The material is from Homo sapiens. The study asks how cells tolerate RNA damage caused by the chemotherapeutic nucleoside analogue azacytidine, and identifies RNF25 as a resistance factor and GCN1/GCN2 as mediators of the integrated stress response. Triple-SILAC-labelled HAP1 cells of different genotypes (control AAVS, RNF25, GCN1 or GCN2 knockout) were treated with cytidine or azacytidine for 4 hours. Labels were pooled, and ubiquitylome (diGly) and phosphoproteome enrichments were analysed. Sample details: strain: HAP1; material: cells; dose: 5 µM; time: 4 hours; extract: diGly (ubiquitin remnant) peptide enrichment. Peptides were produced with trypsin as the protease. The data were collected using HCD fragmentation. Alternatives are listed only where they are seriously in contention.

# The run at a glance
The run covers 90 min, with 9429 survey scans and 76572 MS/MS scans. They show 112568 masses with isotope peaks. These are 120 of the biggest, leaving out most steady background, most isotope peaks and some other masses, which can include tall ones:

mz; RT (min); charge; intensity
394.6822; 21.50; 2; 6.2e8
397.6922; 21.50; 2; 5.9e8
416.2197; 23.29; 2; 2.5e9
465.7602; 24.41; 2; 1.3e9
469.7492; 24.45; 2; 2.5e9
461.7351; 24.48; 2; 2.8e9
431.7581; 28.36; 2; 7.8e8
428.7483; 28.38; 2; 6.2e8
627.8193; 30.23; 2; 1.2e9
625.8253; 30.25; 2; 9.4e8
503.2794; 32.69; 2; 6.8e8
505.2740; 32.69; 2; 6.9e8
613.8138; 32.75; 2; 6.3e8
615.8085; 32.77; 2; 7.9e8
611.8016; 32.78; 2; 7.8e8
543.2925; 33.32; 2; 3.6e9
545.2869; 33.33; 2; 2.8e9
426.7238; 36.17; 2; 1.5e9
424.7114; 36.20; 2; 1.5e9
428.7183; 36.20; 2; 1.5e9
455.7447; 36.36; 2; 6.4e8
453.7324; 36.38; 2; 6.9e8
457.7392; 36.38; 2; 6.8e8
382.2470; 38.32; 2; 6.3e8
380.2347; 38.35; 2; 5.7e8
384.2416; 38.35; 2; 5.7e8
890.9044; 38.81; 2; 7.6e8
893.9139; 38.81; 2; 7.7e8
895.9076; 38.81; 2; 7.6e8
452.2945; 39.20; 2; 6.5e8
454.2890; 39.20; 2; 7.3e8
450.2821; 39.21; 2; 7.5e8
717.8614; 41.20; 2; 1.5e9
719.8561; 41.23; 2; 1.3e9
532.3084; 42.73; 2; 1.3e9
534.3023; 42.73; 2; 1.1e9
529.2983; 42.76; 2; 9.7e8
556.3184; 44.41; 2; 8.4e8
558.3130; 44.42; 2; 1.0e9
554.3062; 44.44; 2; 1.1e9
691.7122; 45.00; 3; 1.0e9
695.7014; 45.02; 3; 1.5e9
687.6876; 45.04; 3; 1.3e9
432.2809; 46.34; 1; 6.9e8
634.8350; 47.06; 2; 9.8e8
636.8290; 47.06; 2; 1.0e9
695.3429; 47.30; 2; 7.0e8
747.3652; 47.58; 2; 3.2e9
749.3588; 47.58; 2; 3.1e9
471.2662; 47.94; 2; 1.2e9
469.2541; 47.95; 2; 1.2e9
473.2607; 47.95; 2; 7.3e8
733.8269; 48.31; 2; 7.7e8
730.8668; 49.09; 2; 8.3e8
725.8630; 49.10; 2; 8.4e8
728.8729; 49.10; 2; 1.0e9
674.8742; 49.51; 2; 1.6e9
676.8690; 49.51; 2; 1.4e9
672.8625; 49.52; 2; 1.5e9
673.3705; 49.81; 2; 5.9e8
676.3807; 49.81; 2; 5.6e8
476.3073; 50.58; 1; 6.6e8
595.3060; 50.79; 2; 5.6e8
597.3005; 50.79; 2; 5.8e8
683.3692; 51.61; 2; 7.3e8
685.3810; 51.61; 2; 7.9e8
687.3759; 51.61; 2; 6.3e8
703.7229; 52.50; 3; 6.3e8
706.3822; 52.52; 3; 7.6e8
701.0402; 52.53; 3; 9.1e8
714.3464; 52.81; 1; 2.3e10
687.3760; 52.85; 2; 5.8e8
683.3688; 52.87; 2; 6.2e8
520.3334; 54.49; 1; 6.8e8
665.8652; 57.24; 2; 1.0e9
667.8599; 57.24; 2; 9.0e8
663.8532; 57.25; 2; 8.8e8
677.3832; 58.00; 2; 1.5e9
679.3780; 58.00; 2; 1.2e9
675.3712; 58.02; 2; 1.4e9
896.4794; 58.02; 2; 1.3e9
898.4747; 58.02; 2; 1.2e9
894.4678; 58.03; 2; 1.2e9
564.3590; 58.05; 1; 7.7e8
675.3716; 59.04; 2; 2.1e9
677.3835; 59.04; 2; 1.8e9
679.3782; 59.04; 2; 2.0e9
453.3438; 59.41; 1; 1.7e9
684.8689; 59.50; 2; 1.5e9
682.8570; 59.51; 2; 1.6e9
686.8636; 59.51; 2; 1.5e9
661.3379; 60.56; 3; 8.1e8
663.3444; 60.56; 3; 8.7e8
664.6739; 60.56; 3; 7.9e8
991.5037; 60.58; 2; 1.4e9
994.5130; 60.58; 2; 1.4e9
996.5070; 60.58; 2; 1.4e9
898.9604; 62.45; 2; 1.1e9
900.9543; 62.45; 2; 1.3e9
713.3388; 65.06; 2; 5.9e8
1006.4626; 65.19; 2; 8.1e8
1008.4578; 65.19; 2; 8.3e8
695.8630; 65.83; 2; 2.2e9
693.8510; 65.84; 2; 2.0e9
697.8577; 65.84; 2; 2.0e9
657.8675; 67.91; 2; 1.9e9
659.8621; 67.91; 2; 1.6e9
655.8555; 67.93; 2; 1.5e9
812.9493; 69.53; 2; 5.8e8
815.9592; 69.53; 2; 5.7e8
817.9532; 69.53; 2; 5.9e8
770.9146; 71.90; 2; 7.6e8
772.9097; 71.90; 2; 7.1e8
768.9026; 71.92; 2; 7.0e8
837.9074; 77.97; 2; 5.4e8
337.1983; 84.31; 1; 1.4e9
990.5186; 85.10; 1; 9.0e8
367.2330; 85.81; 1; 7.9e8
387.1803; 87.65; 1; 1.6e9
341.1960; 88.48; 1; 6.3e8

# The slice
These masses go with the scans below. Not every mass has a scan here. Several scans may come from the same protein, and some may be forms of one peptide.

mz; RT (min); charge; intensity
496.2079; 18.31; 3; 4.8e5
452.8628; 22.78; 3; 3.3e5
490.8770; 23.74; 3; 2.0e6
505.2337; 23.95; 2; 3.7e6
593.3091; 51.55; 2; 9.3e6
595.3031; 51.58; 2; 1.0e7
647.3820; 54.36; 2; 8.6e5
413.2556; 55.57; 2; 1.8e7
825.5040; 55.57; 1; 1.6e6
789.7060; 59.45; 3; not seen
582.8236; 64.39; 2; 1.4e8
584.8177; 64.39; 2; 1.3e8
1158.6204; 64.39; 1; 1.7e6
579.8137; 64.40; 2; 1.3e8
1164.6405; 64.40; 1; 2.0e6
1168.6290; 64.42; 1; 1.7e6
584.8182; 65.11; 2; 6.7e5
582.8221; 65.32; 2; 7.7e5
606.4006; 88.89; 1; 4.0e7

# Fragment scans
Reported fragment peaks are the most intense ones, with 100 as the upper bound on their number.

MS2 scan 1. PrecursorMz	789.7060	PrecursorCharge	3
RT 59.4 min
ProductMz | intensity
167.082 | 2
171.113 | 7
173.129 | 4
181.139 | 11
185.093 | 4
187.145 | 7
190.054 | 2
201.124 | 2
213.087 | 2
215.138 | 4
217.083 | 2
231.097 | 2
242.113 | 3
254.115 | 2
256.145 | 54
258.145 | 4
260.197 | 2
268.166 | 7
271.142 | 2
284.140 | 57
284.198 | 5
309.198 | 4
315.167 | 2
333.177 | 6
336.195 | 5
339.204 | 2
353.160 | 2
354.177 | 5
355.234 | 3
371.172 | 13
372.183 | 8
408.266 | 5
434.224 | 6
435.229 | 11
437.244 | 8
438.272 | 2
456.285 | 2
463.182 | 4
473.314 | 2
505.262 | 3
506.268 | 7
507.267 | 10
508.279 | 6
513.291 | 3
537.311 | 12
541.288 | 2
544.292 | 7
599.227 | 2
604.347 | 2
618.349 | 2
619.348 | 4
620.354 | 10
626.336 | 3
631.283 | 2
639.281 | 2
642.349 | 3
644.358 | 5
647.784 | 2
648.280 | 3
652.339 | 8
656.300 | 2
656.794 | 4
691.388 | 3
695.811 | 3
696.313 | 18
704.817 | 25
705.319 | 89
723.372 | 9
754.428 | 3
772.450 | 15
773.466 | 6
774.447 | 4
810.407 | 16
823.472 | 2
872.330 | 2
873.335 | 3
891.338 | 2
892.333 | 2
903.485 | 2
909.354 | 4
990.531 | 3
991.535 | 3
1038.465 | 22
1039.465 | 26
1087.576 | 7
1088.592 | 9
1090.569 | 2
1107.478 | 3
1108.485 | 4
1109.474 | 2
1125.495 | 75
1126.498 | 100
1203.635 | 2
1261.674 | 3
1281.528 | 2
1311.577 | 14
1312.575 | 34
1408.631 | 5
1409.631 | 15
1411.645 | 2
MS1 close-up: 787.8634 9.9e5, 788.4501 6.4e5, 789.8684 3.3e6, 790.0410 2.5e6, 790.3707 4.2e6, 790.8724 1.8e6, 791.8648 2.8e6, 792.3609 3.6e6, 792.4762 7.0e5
Possible identities:
1. EK(+114.04)PSYDTETDPSEGLMNVLK (90%)
Fragment matches: 260.20 = y2; 354.18 = b2-H2O; 372.18 = b2; 456.29 = y4-NH3; 473.31 = y4; 544.29 = y10(2+); 604.35 = y5; 652.34 = y12(2+); 774.45 = y7; 903.49 = y8; 990.53 = y9; 991.54 = y9 isotope; 1087.58 = y10

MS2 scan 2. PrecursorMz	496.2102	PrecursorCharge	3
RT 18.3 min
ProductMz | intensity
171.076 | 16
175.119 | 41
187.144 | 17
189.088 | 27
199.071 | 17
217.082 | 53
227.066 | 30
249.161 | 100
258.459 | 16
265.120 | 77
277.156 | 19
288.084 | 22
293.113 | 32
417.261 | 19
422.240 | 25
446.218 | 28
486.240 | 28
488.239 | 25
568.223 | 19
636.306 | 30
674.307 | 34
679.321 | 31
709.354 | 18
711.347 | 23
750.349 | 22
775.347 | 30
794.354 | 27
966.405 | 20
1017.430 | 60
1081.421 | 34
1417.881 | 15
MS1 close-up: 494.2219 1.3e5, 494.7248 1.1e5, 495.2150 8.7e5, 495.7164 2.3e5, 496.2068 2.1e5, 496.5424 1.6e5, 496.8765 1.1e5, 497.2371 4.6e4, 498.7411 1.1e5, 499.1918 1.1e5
Possible identities:
1. IYEDGDDDM(+15.99)K(+114.04)R (99%)
Fragment matches: 175.12 = y1; 249.16 = a2; 277.16 = b2; 288.08 = internal DGD; 417.26 = y2; 679.32 = y4; 794.35 = y5; 966.41 = y7; 1017.43 = y8-CH4SO; 1081.42 = y8

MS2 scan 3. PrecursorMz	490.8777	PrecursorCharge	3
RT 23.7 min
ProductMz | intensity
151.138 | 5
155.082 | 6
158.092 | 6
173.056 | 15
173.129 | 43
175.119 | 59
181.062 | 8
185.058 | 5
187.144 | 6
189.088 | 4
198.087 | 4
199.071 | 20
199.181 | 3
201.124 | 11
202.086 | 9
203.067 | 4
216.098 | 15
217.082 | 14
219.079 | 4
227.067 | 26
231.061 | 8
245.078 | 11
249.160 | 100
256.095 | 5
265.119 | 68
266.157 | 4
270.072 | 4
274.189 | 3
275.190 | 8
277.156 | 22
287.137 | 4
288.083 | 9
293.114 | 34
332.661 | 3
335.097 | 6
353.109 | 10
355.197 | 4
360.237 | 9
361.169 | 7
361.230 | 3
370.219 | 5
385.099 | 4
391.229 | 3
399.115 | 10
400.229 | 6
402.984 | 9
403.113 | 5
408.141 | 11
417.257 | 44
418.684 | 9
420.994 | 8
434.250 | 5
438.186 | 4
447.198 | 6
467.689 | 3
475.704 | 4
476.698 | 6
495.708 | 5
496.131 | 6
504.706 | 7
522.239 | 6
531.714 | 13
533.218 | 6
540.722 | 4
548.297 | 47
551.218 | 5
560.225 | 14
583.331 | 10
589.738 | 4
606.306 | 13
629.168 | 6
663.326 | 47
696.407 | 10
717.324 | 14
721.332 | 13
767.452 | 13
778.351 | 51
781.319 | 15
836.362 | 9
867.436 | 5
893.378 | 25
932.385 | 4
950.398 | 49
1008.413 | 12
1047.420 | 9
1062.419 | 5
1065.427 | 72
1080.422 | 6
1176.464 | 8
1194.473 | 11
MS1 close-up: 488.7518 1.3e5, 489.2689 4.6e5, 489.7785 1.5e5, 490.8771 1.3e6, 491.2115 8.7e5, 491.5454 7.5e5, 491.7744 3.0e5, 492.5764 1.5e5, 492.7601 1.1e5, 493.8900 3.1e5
Against scan 2, this peptide measures about 16.00 Da lighter. The peaks in common include that scan's b2, y1 and y2. Moved by the same mass: that scan's y4 to 663.33, y5 to 778.35, y7 to 950.40, y8 to 1065.43.
Possible identities:
1. IYEDGDDDMK(+114.04)R (99%)
Fragment matches: 158.09 = y1-NH3; 173.06 = internal DG; 175.12 = y1; 203.07 = internal DD-CO; 217.08 = internal ED-CO; 227.07 = internal ED-H2O; 231.06 = internal DD; 245.08 = internal ED; 249.16 = a2; 265.12 = internal YE-CO; 277.16 = b2; 288.08 = internal DGD; 293.11 = internal YE; 400.23 = y2-NH3; 408.14 = internal YED; 417.26 = y2; 438.19 = y6-H2O(2+); 447.20 = y6(2+); 475.70 = y7(2+); 533.22 = y8(2+); 548.30 = y3; 663.33 = y4; 778.35 = y5; 893.38 = y6; 932.39 = y7-H2O; 950.40 = y7; 1047.42 = y8-H2O; 1065.43 = y8; 1176.46 = y9-H2O; 1194.47 = y9

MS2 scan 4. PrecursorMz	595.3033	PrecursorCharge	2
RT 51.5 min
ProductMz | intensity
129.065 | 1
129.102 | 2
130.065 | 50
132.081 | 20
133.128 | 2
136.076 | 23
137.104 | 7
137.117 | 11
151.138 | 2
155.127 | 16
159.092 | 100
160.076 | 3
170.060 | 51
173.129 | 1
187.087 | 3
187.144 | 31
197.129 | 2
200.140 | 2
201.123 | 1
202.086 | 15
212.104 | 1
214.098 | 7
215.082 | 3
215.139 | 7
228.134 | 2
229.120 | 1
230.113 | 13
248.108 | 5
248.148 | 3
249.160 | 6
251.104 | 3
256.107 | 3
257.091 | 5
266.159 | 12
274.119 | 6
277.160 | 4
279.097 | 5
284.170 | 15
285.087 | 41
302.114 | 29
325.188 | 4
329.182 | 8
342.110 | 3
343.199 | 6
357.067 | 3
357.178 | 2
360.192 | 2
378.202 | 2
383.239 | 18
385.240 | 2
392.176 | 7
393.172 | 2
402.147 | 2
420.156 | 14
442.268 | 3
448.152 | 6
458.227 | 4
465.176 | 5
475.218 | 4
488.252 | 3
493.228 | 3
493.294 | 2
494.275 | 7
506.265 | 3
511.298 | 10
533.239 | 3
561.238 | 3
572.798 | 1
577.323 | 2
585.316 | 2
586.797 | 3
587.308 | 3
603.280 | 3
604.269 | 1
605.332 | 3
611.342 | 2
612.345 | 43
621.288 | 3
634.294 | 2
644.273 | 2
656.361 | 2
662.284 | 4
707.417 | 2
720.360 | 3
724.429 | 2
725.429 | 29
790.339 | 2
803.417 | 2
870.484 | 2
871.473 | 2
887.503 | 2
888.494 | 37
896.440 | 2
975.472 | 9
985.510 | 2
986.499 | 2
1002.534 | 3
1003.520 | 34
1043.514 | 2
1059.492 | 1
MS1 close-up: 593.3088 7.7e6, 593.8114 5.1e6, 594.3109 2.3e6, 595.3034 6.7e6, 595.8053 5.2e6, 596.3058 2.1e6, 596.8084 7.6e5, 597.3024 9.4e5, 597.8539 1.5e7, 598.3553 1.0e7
Possible identities:
1. WDYLTQVEK(+8.01) (99%)
Fragment matches: 136.08 = imm(Y); 137.12 = y1-H2O; 155.13 = y1; 159.09 = imm(W); 187.14 = internal LT-CO; 197.13 = internal LT-H2O; 200.14 = internal QV-CO; 201.12 = internal VE-CO; 212.10 = internal TQ-H2O; 215.14 = internal LT; 228.13 = internal QV; 229.12 = internal VE; 230.11 = internal TQ; 251.10 = internal DY-CO; 266.16 = y2-H2O; 274.12 = a2; 279.10 = internal DY; 284.17 = y2; 302.11 = b2; 325.19 = internal LTQ-H2O; 329.18 = internal TQV; 343.20 = internal LTQ; 357.18 = internal QVE; 360.19 = internal YLT-H2O; 378.20 = internal YLT; 383.24 = y3; 442.27 = internal LTQV; 458.23 = internal TQVE; 465.18 = b3; 493.23 = internal DYLT; 494.28 = y4-NH3; 506.27 = internal YLTQ; 511.30 = y4; 612.35 = y5; 707.42 = y6-H2O; 725.43 = y6; 790.34 = b6-NH3; 870.48 = y7-H2O; 871.47 = y7-NH3; 888.49 = y7; 985.51 = y8-H2O; 986.50 = y8-NH3; 1003.52 = y8

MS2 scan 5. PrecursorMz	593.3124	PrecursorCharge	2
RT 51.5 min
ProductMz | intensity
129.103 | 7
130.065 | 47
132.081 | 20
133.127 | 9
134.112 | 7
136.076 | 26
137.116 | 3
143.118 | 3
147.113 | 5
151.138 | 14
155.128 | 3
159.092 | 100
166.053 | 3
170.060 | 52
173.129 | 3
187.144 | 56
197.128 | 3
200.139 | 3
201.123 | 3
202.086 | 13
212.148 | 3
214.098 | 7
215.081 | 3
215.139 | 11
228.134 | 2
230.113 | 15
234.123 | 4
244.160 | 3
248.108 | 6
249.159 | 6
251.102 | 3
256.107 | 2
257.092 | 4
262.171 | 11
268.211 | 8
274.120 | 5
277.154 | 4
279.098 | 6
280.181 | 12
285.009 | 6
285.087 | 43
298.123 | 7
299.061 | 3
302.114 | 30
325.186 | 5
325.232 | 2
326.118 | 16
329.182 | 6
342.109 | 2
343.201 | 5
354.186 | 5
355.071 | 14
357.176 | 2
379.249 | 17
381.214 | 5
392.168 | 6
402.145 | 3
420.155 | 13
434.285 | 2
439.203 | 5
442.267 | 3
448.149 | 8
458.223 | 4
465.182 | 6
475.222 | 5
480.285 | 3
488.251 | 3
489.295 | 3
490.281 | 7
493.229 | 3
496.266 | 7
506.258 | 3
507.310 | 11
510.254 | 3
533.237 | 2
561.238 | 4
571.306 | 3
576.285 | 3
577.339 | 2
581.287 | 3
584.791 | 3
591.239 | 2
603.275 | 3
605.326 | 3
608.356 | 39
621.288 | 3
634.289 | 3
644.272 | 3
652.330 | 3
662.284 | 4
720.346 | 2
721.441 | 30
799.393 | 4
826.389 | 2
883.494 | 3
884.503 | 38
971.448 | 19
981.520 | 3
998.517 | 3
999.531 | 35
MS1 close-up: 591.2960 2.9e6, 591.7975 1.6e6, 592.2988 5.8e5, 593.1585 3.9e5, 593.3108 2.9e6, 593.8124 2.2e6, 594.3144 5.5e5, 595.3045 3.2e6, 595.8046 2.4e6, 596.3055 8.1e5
Against scan 4, the neutral mass is about 3.98 Da lighter. The peaks in common include that scan's b2 and b3. Moved by the same mass: that scan's y2 to 280.18, y3 to 379.25, y4 to 507.31, y5 to 608.36, y6 to 721.44.
Possible identities:
1. WDYLTQVEK(+4.03) (99%)
Fragment matches: 133.13 = y1-H2O; 134.11 = y1-NH3; 136.08 = imm(Y); 151.14 = y1; 159.09 = imm(W); 187.14 = internal LT-CO; 197.13 = internal LT-H2O; 200.14 = internal QV-CO; 215.14 = internal LT; 228.13 = internal QV; 230.11 = internal TQ; 249.16 = internal YL-CO; 251.10 = internal DY-CO; 262.17 = y2-H2O; 274.12 = a2; 277.15 = internal YL; 279.10 = internal DY; 280.18 = y2; 302.11 = b2; 325.19 = internal LTQ-H2O; 329.18 = internal TQV; 343.20 = internal LTQ; 357.18 = internal QVE; 379.25 = y3; 442.27 = internal LTQV; 458.22 = internal TQVE; 465.18 = b3; 489.30 = y4-H2O; 490.28 = y4-NH3; 493.23 = internal DYLT; 507.31 = y4; 584.79 = prec-NH3(2+); 608.36 = y5; 721.44 = y6; 884.50 = y7; 981.52 = y8-H2O; 999.53 = y8

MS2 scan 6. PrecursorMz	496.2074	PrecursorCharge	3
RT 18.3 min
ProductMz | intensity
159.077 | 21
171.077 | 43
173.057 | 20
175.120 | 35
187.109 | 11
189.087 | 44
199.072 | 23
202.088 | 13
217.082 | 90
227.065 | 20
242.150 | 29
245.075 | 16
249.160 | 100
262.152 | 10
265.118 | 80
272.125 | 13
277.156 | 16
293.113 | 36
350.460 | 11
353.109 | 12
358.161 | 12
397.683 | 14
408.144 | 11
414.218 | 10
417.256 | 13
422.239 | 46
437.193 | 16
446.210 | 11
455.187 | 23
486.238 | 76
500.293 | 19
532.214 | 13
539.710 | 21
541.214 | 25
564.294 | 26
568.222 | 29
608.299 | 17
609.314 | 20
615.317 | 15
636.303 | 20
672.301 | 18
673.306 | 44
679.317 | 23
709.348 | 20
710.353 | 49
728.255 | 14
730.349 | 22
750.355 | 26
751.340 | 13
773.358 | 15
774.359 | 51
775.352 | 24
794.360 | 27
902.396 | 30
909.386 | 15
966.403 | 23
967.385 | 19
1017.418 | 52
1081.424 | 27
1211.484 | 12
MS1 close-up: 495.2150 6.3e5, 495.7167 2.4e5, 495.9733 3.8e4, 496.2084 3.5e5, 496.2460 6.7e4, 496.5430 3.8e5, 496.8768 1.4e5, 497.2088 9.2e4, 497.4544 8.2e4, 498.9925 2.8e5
The same precursor as scan 2 and at about the same time. The peaks in common include that scan's b2, y1, y2, y4, y5, y7 and y8.
Possible identities:
1. IYEDGDDDM(+15.99)K(+114.04)R (99%)
Fragment matches: 175.12 = y1; 249.16 = a2; 277.16 = b2; 397.68 = y5(2+); 408.14 = internal YED; 417.26 = y2; 455.19 = y6(2+); 500.29 = y3-CH4SO; 532.21 = y8-H2O(2+); 541.21 = y8(2+); 564.29 = y3; 679.32 = y4; 730.35 = y5-CH4SO; 794.36 = y5; 902.40 = y7-CH4SO; 909.39 = y6; 966.40 = y7; 1081.42 = y8

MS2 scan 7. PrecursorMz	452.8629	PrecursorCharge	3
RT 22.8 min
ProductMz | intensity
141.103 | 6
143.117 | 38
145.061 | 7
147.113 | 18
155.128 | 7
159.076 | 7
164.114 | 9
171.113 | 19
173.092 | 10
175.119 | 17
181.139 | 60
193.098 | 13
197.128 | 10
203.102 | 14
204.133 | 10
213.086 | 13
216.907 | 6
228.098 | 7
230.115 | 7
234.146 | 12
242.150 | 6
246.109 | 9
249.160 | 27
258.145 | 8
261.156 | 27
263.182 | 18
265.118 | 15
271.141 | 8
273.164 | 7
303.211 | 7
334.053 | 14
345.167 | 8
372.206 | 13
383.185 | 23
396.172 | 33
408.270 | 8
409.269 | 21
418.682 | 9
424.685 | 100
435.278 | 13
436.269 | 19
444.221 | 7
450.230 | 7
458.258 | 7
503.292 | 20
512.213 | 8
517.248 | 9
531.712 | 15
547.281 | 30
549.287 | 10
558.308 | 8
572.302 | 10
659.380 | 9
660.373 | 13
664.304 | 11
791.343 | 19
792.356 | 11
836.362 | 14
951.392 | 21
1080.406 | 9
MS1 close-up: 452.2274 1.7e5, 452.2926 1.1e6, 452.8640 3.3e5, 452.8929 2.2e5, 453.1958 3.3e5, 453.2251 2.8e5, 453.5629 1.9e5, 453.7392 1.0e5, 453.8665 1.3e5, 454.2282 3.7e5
Relative to scan 3, the neutral mass is about 114.04 Da lighter. The peaks in common include scan 3's y1. Shifted by that mass, divided by the ion's charge: scan 3's y2 to 303.21, y4 to 549.29, y5 to 664.30, y7 to 836.36, y7(2+) to 418.68.
Possible identities:
1. IYEDGDDDMKR (99%)
Fragment matches: 175.12 = y1; 249.16 = a2; 303.21 = y2; 418.68 = y7(2+); 531.71 = y9-H2O(2+); 549.29 = y4; 664.30 = y5; 836.36 = y7; 951.39 = y8; 1080.41 = y9

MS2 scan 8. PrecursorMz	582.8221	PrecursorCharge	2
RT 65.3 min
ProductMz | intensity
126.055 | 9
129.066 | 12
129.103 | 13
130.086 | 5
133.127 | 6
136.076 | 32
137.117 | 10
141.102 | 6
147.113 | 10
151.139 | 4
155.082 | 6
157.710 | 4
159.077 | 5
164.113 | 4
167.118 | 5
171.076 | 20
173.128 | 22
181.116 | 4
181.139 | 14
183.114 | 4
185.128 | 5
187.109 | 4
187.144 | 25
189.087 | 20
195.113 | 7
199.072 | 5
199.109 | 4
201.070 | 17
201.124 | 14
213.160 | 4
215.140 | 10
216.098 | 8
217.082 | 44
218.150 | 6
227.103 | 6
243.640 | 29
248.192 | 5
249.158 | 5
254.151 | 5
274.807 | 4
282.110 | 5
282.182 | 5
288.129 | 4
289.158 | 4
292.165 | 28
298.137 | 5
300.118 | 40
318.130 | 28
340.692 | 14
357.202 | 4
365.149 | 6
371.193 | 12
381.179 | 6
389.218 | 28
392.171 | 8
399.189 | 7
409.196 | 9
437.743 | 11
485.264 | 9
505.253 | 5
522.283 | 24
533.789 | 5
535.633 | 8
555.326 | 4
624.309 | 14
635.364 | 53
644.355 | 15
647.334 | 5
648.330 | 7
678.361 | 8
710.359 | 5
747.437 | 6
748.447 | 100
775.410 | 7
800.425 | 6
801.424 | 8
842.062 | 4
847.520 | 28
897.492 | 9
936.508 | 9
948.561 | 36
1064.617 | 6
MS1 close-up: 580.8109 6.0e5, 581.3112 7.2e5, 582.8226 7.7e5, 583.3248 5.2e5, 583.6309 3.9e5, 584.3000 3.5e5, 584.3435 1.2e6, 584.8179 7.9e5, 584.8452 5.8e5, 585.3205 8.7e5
Possible identities:
1. TDTVLILC[+125.0477]R[+6.0201] (90%)
Fragment matches: 164.11 = y1-NH3; 173.13 = internal TV-CO; 181.14 = y1; 183.11 = internal TV-H2O; 189.09 = a2; 199.07 = b2-H2O; 201.12 = internal TV; 213.16 = internal VL; 217.08 = b2; 300.12 = b3-H2O; 318.13 = b3; 392.17 = y2-NH3; 399.19 = b4-H2O; 409.20 = y2; 505.25 = y3-NH3; 522.28 = y3; 635.36 = y4; 748.45 = y5; 847.52 = y6; 948.56 = y7

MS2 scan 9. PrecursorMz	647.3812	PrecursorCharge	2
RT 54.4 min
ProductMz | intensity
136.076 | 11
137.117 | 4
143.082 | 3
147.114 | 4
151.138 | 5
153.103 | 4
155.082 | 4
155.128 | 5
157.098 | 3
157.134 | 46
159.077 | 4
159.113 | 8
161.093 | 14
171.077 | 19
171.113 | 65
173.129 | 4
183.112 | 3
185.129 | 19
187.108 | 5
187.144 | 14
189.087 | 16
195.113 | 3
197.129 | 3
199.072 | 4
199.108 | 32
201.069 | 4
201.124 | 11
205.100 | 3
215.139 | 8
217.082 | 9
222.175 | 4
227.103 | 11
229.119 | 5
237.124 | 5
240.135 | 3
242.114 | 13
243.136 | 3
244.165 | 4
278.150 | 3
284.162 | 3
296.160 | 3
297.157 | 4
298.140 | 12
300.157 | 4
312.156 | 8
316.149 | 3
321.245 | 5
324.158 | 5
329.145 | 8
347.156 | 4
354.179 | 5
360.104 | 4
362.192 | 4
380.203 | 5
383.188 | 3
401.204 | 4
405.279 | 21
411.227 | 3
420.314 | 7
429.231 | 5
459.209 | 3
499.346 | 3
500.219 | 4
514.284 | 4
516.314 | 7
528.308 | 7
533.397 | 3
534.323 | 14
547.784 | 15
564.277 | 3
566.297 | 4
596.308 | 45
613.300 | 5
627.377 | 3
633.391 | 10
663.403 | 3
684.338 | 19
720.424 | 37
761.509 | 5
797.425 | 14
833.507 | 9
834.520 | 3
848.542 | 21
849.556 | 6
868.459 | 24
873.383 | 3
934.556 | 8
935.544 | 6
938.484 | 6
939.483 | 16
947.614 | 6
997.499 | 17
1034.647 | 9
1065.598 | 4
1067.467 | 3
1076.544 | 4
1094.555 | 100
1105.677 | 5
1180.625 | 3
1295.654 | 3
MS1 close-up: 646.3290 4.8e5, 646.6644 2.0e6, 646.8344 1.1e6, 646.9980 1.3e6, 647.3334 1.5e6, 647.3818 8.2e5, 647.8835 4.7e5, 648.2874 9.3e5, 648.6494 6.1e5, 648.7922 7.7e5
Possible identities:
1. TSASVSDIIVVAK(+4.03) (99%)
Fragment matches: 151.14 = y1; 161.09 = a2; 171.08 = b2-H2O; 189.09 = b2; 222.18 = y2; 242.11 = b3-H2O; 321.25 = y3; 329.15 = b4-H2O; 347.16 = b4; 420.31 = y4; 533.40 = y5; 761.51 = y7; 848.54 = y8; 947.61 = y9; 1034.65 = y10; 1105.68 = y11

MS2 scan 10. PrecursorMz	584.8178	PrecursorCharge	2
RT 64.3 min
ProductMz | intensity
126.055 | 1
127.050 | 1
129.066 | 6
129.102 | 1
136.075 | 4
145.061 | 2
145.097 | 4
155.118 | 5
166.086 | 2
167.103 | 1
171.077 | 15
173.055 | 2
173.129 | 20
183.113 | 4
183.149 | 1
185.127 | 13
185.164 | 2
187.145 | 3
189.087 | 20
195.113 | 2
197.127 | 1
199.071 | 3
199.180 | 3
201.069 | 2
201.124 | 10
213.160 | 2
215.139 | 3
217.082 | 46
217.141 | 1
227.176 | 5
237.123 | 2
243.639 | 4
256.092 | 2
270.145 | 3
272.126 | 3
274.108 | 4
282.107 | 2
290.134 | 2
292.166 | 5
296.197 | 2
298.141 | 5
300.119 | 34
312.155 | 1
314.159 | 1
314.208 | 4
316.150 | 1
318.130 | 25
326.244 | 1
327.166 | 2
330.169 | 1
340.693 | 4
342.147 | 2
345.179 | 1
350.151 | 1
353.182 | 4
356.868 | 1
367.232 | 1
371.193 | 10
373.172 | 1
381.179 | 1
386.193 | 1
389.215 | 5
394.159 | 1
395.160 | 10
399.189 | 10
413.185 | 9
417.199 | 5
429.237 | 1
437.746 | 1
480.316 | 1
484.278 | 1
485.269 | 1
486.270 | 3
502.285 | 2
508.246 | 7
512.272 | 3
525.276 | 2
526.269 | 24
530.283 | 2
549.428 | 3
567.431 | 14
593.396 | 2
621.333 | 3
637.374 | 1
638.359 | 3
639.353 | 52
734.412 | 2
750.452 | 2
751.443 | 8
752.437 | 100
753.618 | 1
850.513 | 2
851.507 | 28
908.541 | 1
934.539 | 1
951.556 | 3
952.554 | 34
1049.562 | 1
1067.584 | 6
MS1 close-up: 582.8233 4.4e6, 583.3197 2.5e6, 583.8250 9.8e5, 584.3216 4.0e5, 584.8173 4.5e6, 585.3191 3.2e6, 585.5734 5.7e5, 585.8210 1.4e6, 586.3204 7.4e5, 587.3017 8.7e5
Compared with scan 8, this peptide measures about 3.99 Da heavier. Recurring here: that scan's b2 and b3. Moved by the same mass: that scan's y1 to 185.13, y2 to 413.19, y3 to 526.27, y4 to 639.35, y5 to 752.44.
Possible identities:
1. TDTVLILC[+125.0477]R[+10.0083] (90%)
Fragment matches: 173.13 = internal TV-CO; 183.11 = internal TV-H2O; 185.13 = y1; 185.16 = internal VL-CO; 189.09 = a2; 199.07 = b2-H2O; 199.18 = internal LI-CO; 201.12 = internal TV; 213.16 = internal VL; 217.08 = b2; 227.18 = internal LI; 290.13 = a3; 296.20 = internal TVL-H2O; 298.14 = internal DTV-H2O; 300.12 = b3-H2O; 314.21 = internal TVL; 316.15 = internal DTV; 318.13 = b3; 326.24 = internal VLI; 342.15 = internal LC[+125.0477]; 399.19 = b4-H2O; 413.19 = y2; 417.20 = b4; 429.24 = internal DTVL; 502.29 = a5; 512.27 = b5-H2O; 526.27 = y3; 530.28 = b5; 639.35 = y4; 752.44 = y5; 851.51 = y6; 934.54 = y7-H2O; 952.55 = y7; 1049.56 = y8-H2O; 1067.58 = y8

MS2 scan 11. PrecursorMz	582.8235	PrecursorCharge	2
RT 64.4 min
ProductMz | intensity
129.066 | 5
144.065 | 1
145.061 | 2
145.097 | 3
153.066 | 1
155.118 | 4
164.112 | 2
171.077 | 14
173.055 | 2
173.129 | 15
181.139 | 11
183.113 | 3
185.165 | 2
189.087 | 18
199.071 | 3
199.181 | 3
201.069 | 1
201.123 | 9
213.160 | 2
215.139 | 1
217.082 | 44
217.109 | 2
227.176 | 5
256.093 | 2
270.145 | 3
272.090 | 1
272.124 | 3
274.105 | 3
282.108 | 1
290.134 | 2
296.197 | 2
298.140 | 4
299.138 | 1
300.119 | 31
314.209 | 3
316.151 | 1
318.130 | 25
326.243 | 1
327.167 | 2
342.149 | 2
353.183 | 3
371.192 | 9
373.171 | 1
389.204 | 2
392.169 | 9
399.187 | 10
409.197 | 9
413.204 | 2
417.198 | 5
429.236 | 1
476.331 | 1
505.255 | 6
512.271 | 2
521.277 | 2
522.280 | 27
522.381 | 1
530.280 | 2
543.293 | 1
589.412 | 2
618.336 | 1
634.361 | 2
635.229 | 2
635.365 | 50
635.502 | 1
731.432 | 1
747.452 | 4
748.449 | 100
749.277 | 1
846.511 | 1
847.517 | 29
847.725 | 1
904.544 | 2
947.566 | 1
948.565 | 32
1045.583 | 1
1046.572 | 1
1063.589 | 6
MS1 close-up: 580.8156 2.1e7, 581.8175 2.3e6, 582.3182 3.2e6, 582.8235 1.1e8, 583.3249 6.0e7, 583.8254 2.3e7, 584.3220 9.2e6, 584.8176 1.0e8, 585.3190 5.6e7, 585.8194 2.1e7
The same precursor as scan 8. Shared peaks include that scan's b3, y1, y2, y3, y4, y5, y6 and y7.
Possible identities:
1. TDTVLILC[+125.0477]R[+6.0201] (90%)
Fragment matches: 164.11 = y1-NH3; 173.13 = internal TV-CO; 181.14 = y1; 183.11 = internal TV-H2O; 185.17 = internal VL-CO; 189.09 = a2; 199.07 = b2-H2O; 199.18 = internal LI-CO; 201.12 = internal TV; 213.16 = internal VL; 217.08 = b2; 227.18 = internal LI; 290.13 = a3; 296.20 = internal TVL-H2O; 298.14 = internal DTV-H2O; 300.12 = b3-H2O; 314.21 = internal TVL; 316.15 = internal DTV; 318.13 = b3; 326.24 = internal VLI; 342.15 = internal LC[+125.0477]; 389.20 = a4; 392.17 = y2-NH3; 399.19 = b4-H2O; 409.20 = y2; 417.20 = b4; 429.24 = internal DTVL; 505.26 = y3-NH3; 512.27 = b5-H2O; 522.28 = y3; 530.28 = b5; 618.34 = y4-NH3; 635.37 = y4; 748.45 = y5; 847.52 = y6; 948.57 = y7; 1045.58 = y8-H2O; 1046.57 = y8-NH3; 1063.59 = y8

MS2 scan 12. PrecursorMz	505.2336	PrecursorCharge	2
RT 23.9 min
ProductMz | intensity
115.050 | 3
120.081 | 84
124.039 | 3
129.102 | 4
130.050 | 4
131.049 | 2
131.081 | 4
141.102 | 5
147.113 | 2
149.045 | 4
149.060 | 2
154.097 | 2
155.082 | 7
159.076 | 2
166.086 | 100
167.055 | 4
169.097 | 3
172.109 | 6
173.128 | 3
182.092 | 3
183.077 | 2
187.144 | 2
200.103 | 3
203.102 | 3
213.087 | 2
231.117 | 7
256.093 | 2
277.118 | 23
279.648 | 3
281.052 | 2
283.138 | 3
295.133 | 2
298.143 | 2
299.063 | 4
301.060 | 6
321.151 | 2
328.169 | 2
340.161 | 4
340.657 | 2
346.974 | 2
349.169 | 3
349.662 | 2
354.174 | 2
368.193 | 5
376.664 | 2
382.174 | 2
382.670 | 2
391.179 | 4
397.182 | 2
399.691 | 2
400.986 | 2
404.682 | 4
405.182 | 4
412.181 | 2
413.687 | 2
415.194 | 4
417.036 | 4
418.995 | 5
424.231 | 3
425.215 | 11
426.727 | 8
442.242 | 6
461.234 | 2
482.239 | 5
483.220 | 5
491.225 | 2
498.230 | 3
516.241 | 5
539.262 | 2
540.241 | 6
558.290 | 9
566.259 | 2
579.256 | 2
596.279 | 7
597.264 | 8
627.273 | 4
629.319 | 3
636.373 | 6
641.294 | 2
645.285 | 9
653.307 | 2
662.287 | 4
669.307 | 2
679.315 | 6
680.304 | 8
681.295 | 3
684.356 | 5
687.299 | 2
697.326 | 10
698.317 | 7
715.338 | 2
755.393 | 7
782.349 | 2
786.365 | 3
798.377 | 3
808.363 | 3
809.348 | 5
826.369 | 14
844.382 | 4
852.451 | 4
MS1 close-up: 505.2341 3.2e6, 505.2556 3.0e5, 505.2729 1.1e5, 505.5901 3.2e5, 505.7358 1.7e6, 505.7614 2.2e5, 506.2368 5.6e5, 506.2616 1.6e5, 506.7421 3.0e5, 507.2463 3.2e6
Possible identities:
1. QAK(+114.04)GDTEF (95%)
Fragment matches: 120.08 = imm(F); 166.09 = y1; 172.11 = a2; 182.09 = b2-H2O; 183.08 = b2-NH3; 200.10 = b2; 277.12 = y2-H2O; 295.13 = y2; 349.17 = b6-H2O(2+); 349.66 = b6-NH3(2+); 413.69 = b7-H2O(2+); 415.19 = internal K(+114.04)GD; 424.23 = b3-H2O; 425.22 = b3-NH3; 442.24 = b3; 482.24 = b4-NH3; 516.24 = internal K(+114.04)GDT; 596.28 = b5-H2O; 597.26 = b5-NH3; 697.33 = b6-H2O; 698.32 = b6-NH3; 715.34 = b6; 826.37 = b7-H2O; 844.38 = b7

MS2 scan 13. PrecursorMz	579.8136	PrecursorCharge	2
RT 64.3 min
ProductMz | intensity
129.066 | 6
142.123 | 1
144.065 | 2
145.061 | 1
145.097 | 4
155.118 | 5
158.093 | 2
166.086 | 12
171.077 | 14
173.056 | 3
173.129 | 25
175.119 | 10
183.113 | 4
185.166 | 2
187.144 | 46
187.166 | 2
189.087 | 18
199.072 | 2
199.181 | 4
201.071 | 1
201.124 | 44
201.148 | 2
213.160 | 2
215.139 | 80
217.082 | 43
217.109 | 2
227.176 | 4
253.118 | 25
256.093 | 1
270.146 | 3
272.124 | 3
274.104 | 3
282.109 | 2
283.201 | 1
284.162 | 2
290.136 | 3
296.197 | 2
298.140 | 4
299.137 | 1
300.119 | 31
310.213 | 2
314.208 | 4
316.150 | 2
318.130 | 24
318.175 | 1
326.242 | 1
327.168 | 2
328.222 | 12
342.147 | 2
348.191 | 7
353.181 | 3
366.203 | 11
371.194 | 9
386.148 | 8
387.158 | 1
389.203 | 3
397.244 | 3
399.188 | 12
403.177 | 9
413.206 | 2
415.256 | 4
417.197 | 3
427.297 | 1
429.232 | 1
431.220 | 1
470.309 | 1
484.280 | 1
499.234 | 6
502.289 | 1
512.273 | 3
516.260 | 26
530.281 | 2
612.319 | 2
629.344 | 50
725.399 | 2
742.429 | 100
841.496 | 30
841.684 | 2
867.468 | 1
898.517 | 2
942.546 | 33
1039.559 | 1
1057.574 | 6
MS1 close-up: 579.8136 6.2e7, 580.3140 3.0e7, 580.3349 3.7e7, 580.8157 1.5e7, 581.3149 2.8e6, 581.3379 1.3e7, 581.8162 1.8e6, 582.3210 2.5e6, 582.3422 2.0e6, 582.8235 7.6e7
Compared with scan 8, this peptide measures about 6.02 Da lighter. The peaks in common include scan 8's b2 and b3. Moved by the same mass: that scan's y1 to 175.12, y2 to 403.18, y3 to 516.26, y4 to 629.34, y5 to 742.43.
Possible identities:
1. TDTVLILC[+125.0477]R (90%)
Fragment matches: 158.09 = y1-NH3; 173.13 = internal TV-CO; 175.12 = y1; 183.11 = internal TV-H2O; 185.17 = internal VL-CO; 189.09 = a2; 199.07 = b2-H2O; 199.18 = internal LI-CO; 201.12 = internal TV; 213.16 = internal VL; 217.08 = b2; 227.18 = internal LI; 290.14 = a3; 296.20 = internal TVL-H2O; 298.14 = internal DTV-H2O; 300.12 = b3-H2O; 314.21 = internal TVL; 316.15 = internal DTV; 318.13 = b3; 326.24 = internal VLI; 342.15 = internal LC[+125.0477]; 386.15 = y2-NH3; 389.20 = a4; 399.19 = b4-H2O; 403.18 = y2; 417.20 = b4; 429.23 = internal DTVL; 499.23 = y3-NH3; 502.29 = a5; 512.27 = b5-H2O; 516.26 = y3; 530.28 = b5; 612.32 = y4-NH3; 629.34 = y4; 725.40 = y5-NH3; 742.43 = y5; 841.50 = y6; 942.55 = y7; 1039.56 = y8-H2O; 1057.57 = y8

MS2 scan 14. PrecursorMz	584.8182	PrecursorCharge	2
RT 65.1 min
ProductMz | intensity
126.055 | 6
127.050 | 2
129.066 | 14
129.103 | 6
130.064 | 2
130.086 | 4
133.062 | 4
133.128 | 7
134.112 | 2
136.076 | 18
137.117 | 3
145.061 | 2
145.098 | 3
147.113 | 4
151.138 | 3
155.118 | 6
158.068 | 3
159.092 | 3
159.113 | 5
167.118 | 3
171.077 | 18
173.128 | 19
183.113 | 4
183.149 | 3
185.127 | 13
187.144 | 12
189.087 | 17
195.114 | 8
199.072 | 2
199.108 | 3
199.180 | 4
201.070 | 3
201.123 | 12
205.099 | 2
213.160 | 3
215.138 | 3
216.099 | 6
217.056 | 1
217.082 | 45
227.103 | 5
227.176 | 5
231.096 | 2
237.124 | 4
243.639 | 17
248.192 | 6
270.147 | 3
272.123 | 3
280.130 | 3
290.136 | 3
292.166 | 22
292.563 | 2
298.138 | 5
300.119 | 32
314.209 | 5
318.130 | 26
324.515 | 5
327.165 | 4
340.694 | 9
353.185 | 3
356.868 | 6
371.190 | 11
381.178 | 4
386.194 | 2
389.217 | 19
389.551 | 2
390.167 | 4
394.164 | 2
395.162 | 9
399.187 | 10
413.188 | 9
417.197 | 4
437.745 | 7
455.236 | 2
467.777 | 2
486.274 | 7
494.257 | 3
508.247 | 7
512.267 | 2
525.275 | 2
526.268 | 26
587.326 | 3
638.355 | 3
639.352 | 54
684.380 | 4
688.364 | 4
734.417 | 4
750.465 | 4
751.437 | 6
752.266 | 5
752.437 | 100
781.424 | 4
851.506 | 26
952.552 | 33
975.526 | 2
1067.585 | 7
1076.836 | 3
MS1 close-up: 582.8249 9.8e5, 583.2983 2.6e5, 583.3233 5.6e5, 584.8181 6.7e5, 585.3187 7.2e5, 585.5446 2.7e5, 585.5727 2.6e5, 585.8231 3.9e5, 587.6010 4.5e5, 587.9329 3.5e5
Same precursor as scan 10. The peaks in common include scan 10's y1, y2, y3, y4, y5, y6, y7 and y8.
Possible identities:
1. TDTVLILC[+125.0477]R[+10.0083] (90%)
Fragment matches: 167.12 = y1-H2O; 173.13 = internal TV-CO; 183.11 = internal TV-H2O; 185.13 = y1; 189.09 = a2; 199.07 = b2-H2O; 199.18 = internal LI-CO; 201.12 = internal TV; 213.16 = internal VL; 217.08 = b2; 227.18 = internal LI; 290.14 = a3; 300.12 = b3-H2O; 314.21 = internal TVL; 318.13 = b3; 399.19 = b4-H2O; 413.19 = y2; 417.20 = b4; 455.24 = internal ILC[+125.0477]; 467.78 = y7-H2O(2+); 512.27 = b5-H2O; 526.27 = y3; 639.35 = y4; 752.44 = y5; 851.51 = y6; 952.55 = y7; 1067.59 = y8

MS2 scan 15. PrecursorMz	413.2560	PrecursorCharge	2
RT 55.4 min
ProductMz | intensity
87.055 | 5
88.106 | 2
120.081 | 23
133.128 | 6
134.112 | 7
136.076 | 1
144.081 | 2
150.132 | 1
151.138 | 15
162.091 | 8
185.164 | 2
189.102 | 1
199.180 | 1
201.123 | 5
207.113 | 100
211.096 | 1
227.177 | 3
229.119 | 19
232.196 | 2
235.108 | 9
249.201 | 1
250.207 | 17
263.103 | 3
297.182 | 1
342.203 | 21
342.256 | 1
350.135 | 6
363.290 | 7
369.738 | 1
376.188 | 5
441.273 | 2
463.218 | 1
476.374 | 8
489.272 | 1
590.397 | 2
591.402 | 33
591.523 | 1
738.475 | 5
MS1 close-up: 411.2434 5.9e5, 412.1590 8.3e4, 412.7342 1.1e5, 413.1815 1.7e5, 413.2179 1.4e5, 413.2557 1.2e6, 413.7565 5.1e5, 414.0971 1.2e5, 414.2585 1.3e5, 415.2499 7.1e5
Possible identities:
1. SFDLLVK(+4.03) (99%)
Fragment matches: 120.08 = imm(F); 133.13 = y1-H2O; 134.11 = y1-NH3; 151.14 = y1; 199.18 = internal LL-CO; 201.12 = internal DL-CO; 207.11 = a2; 227.18 = internal LL; 229.12 = internal DL; 232.20 = y2-H2O; 235.11 = b2; 250.21 = y2; 263.10 = internal FD; 342.20 = internal DLL; 350.14 = b3; 363.29 = y3; 369.74 = y6(2+); 376.19 = internal FDL; 441.27 = internal DLLV; 463.22 = b4; 476.37 = y4; 489.27 = internal FDLL; 591.40 = y5; 738.48 = y6

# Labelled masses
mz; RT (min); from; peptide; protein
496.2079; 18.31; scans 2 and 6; IYEDGDDDM(+15.99)K(+114.04)R; CACYBP
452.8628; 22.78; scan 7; IYEDGDDDMKR; CACYBP
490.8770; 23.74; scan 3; IYEDGDDDMK(+114.04)R; CACYBP
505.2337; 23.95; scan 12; QAK(+114.04)GDTEF; CACYBP
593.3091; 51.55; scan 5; WDYLTQVEK(+4.03); CACYBP
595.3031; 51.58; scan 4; WDYLTQVEK(+8.01); CACYBP
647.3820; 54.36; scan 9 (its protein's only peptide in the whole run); TSASVSDIIVVAK(+4.03); TMEM98 (rests on one peptide)
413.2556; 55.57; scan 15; SFDLLVK(+4.03); CACYBP
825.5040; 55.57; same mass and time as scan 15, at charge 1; SFDLLVK(+4.03); CACYBP
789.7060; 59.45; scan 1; EK(+114.04)PSYDTETDPSEGLMNVLK; CACYBP
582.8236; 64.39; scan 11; TDTVLILC[+125.0477]R[+6.0201]; CACYBP
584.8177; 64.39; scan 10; TDTVLILC[+125.0477]R[+10.0083]; CACYBP
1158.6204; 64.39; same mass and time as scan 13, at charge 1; TDTVLILC[+125.0477]R; CACYBP
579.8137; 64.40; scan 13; TDTVLILC[+125.0477]R; CACYBP
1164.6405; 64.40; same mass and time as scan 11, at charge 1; TDTVLILC[+125.0477]R[+6.0201]; CACYBP
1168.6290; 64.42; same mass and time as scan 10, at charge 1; TDTVLILC[+125.0477]R[+10.0083]; CACYBP
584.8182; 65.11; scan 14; TDTVLILC[+125.0477]R[+10.0083]; CACYBP
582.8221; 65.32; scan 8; TDTVLILC[+125.0477]R[+6.0201]; CACYBP
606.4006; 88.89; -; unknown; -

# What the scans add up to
- Scans 1, 2, 3, 4, 5, 6, 7, 8, 10, 11, 12, 13, 14 and 15: 6 peptides of Calcyclin-binding protein (CACYBP, Q9HB71). These scans cover residues 112-118, 147-155, 163-171, 177-196, 198-208 and 221-228 of its 228 residues.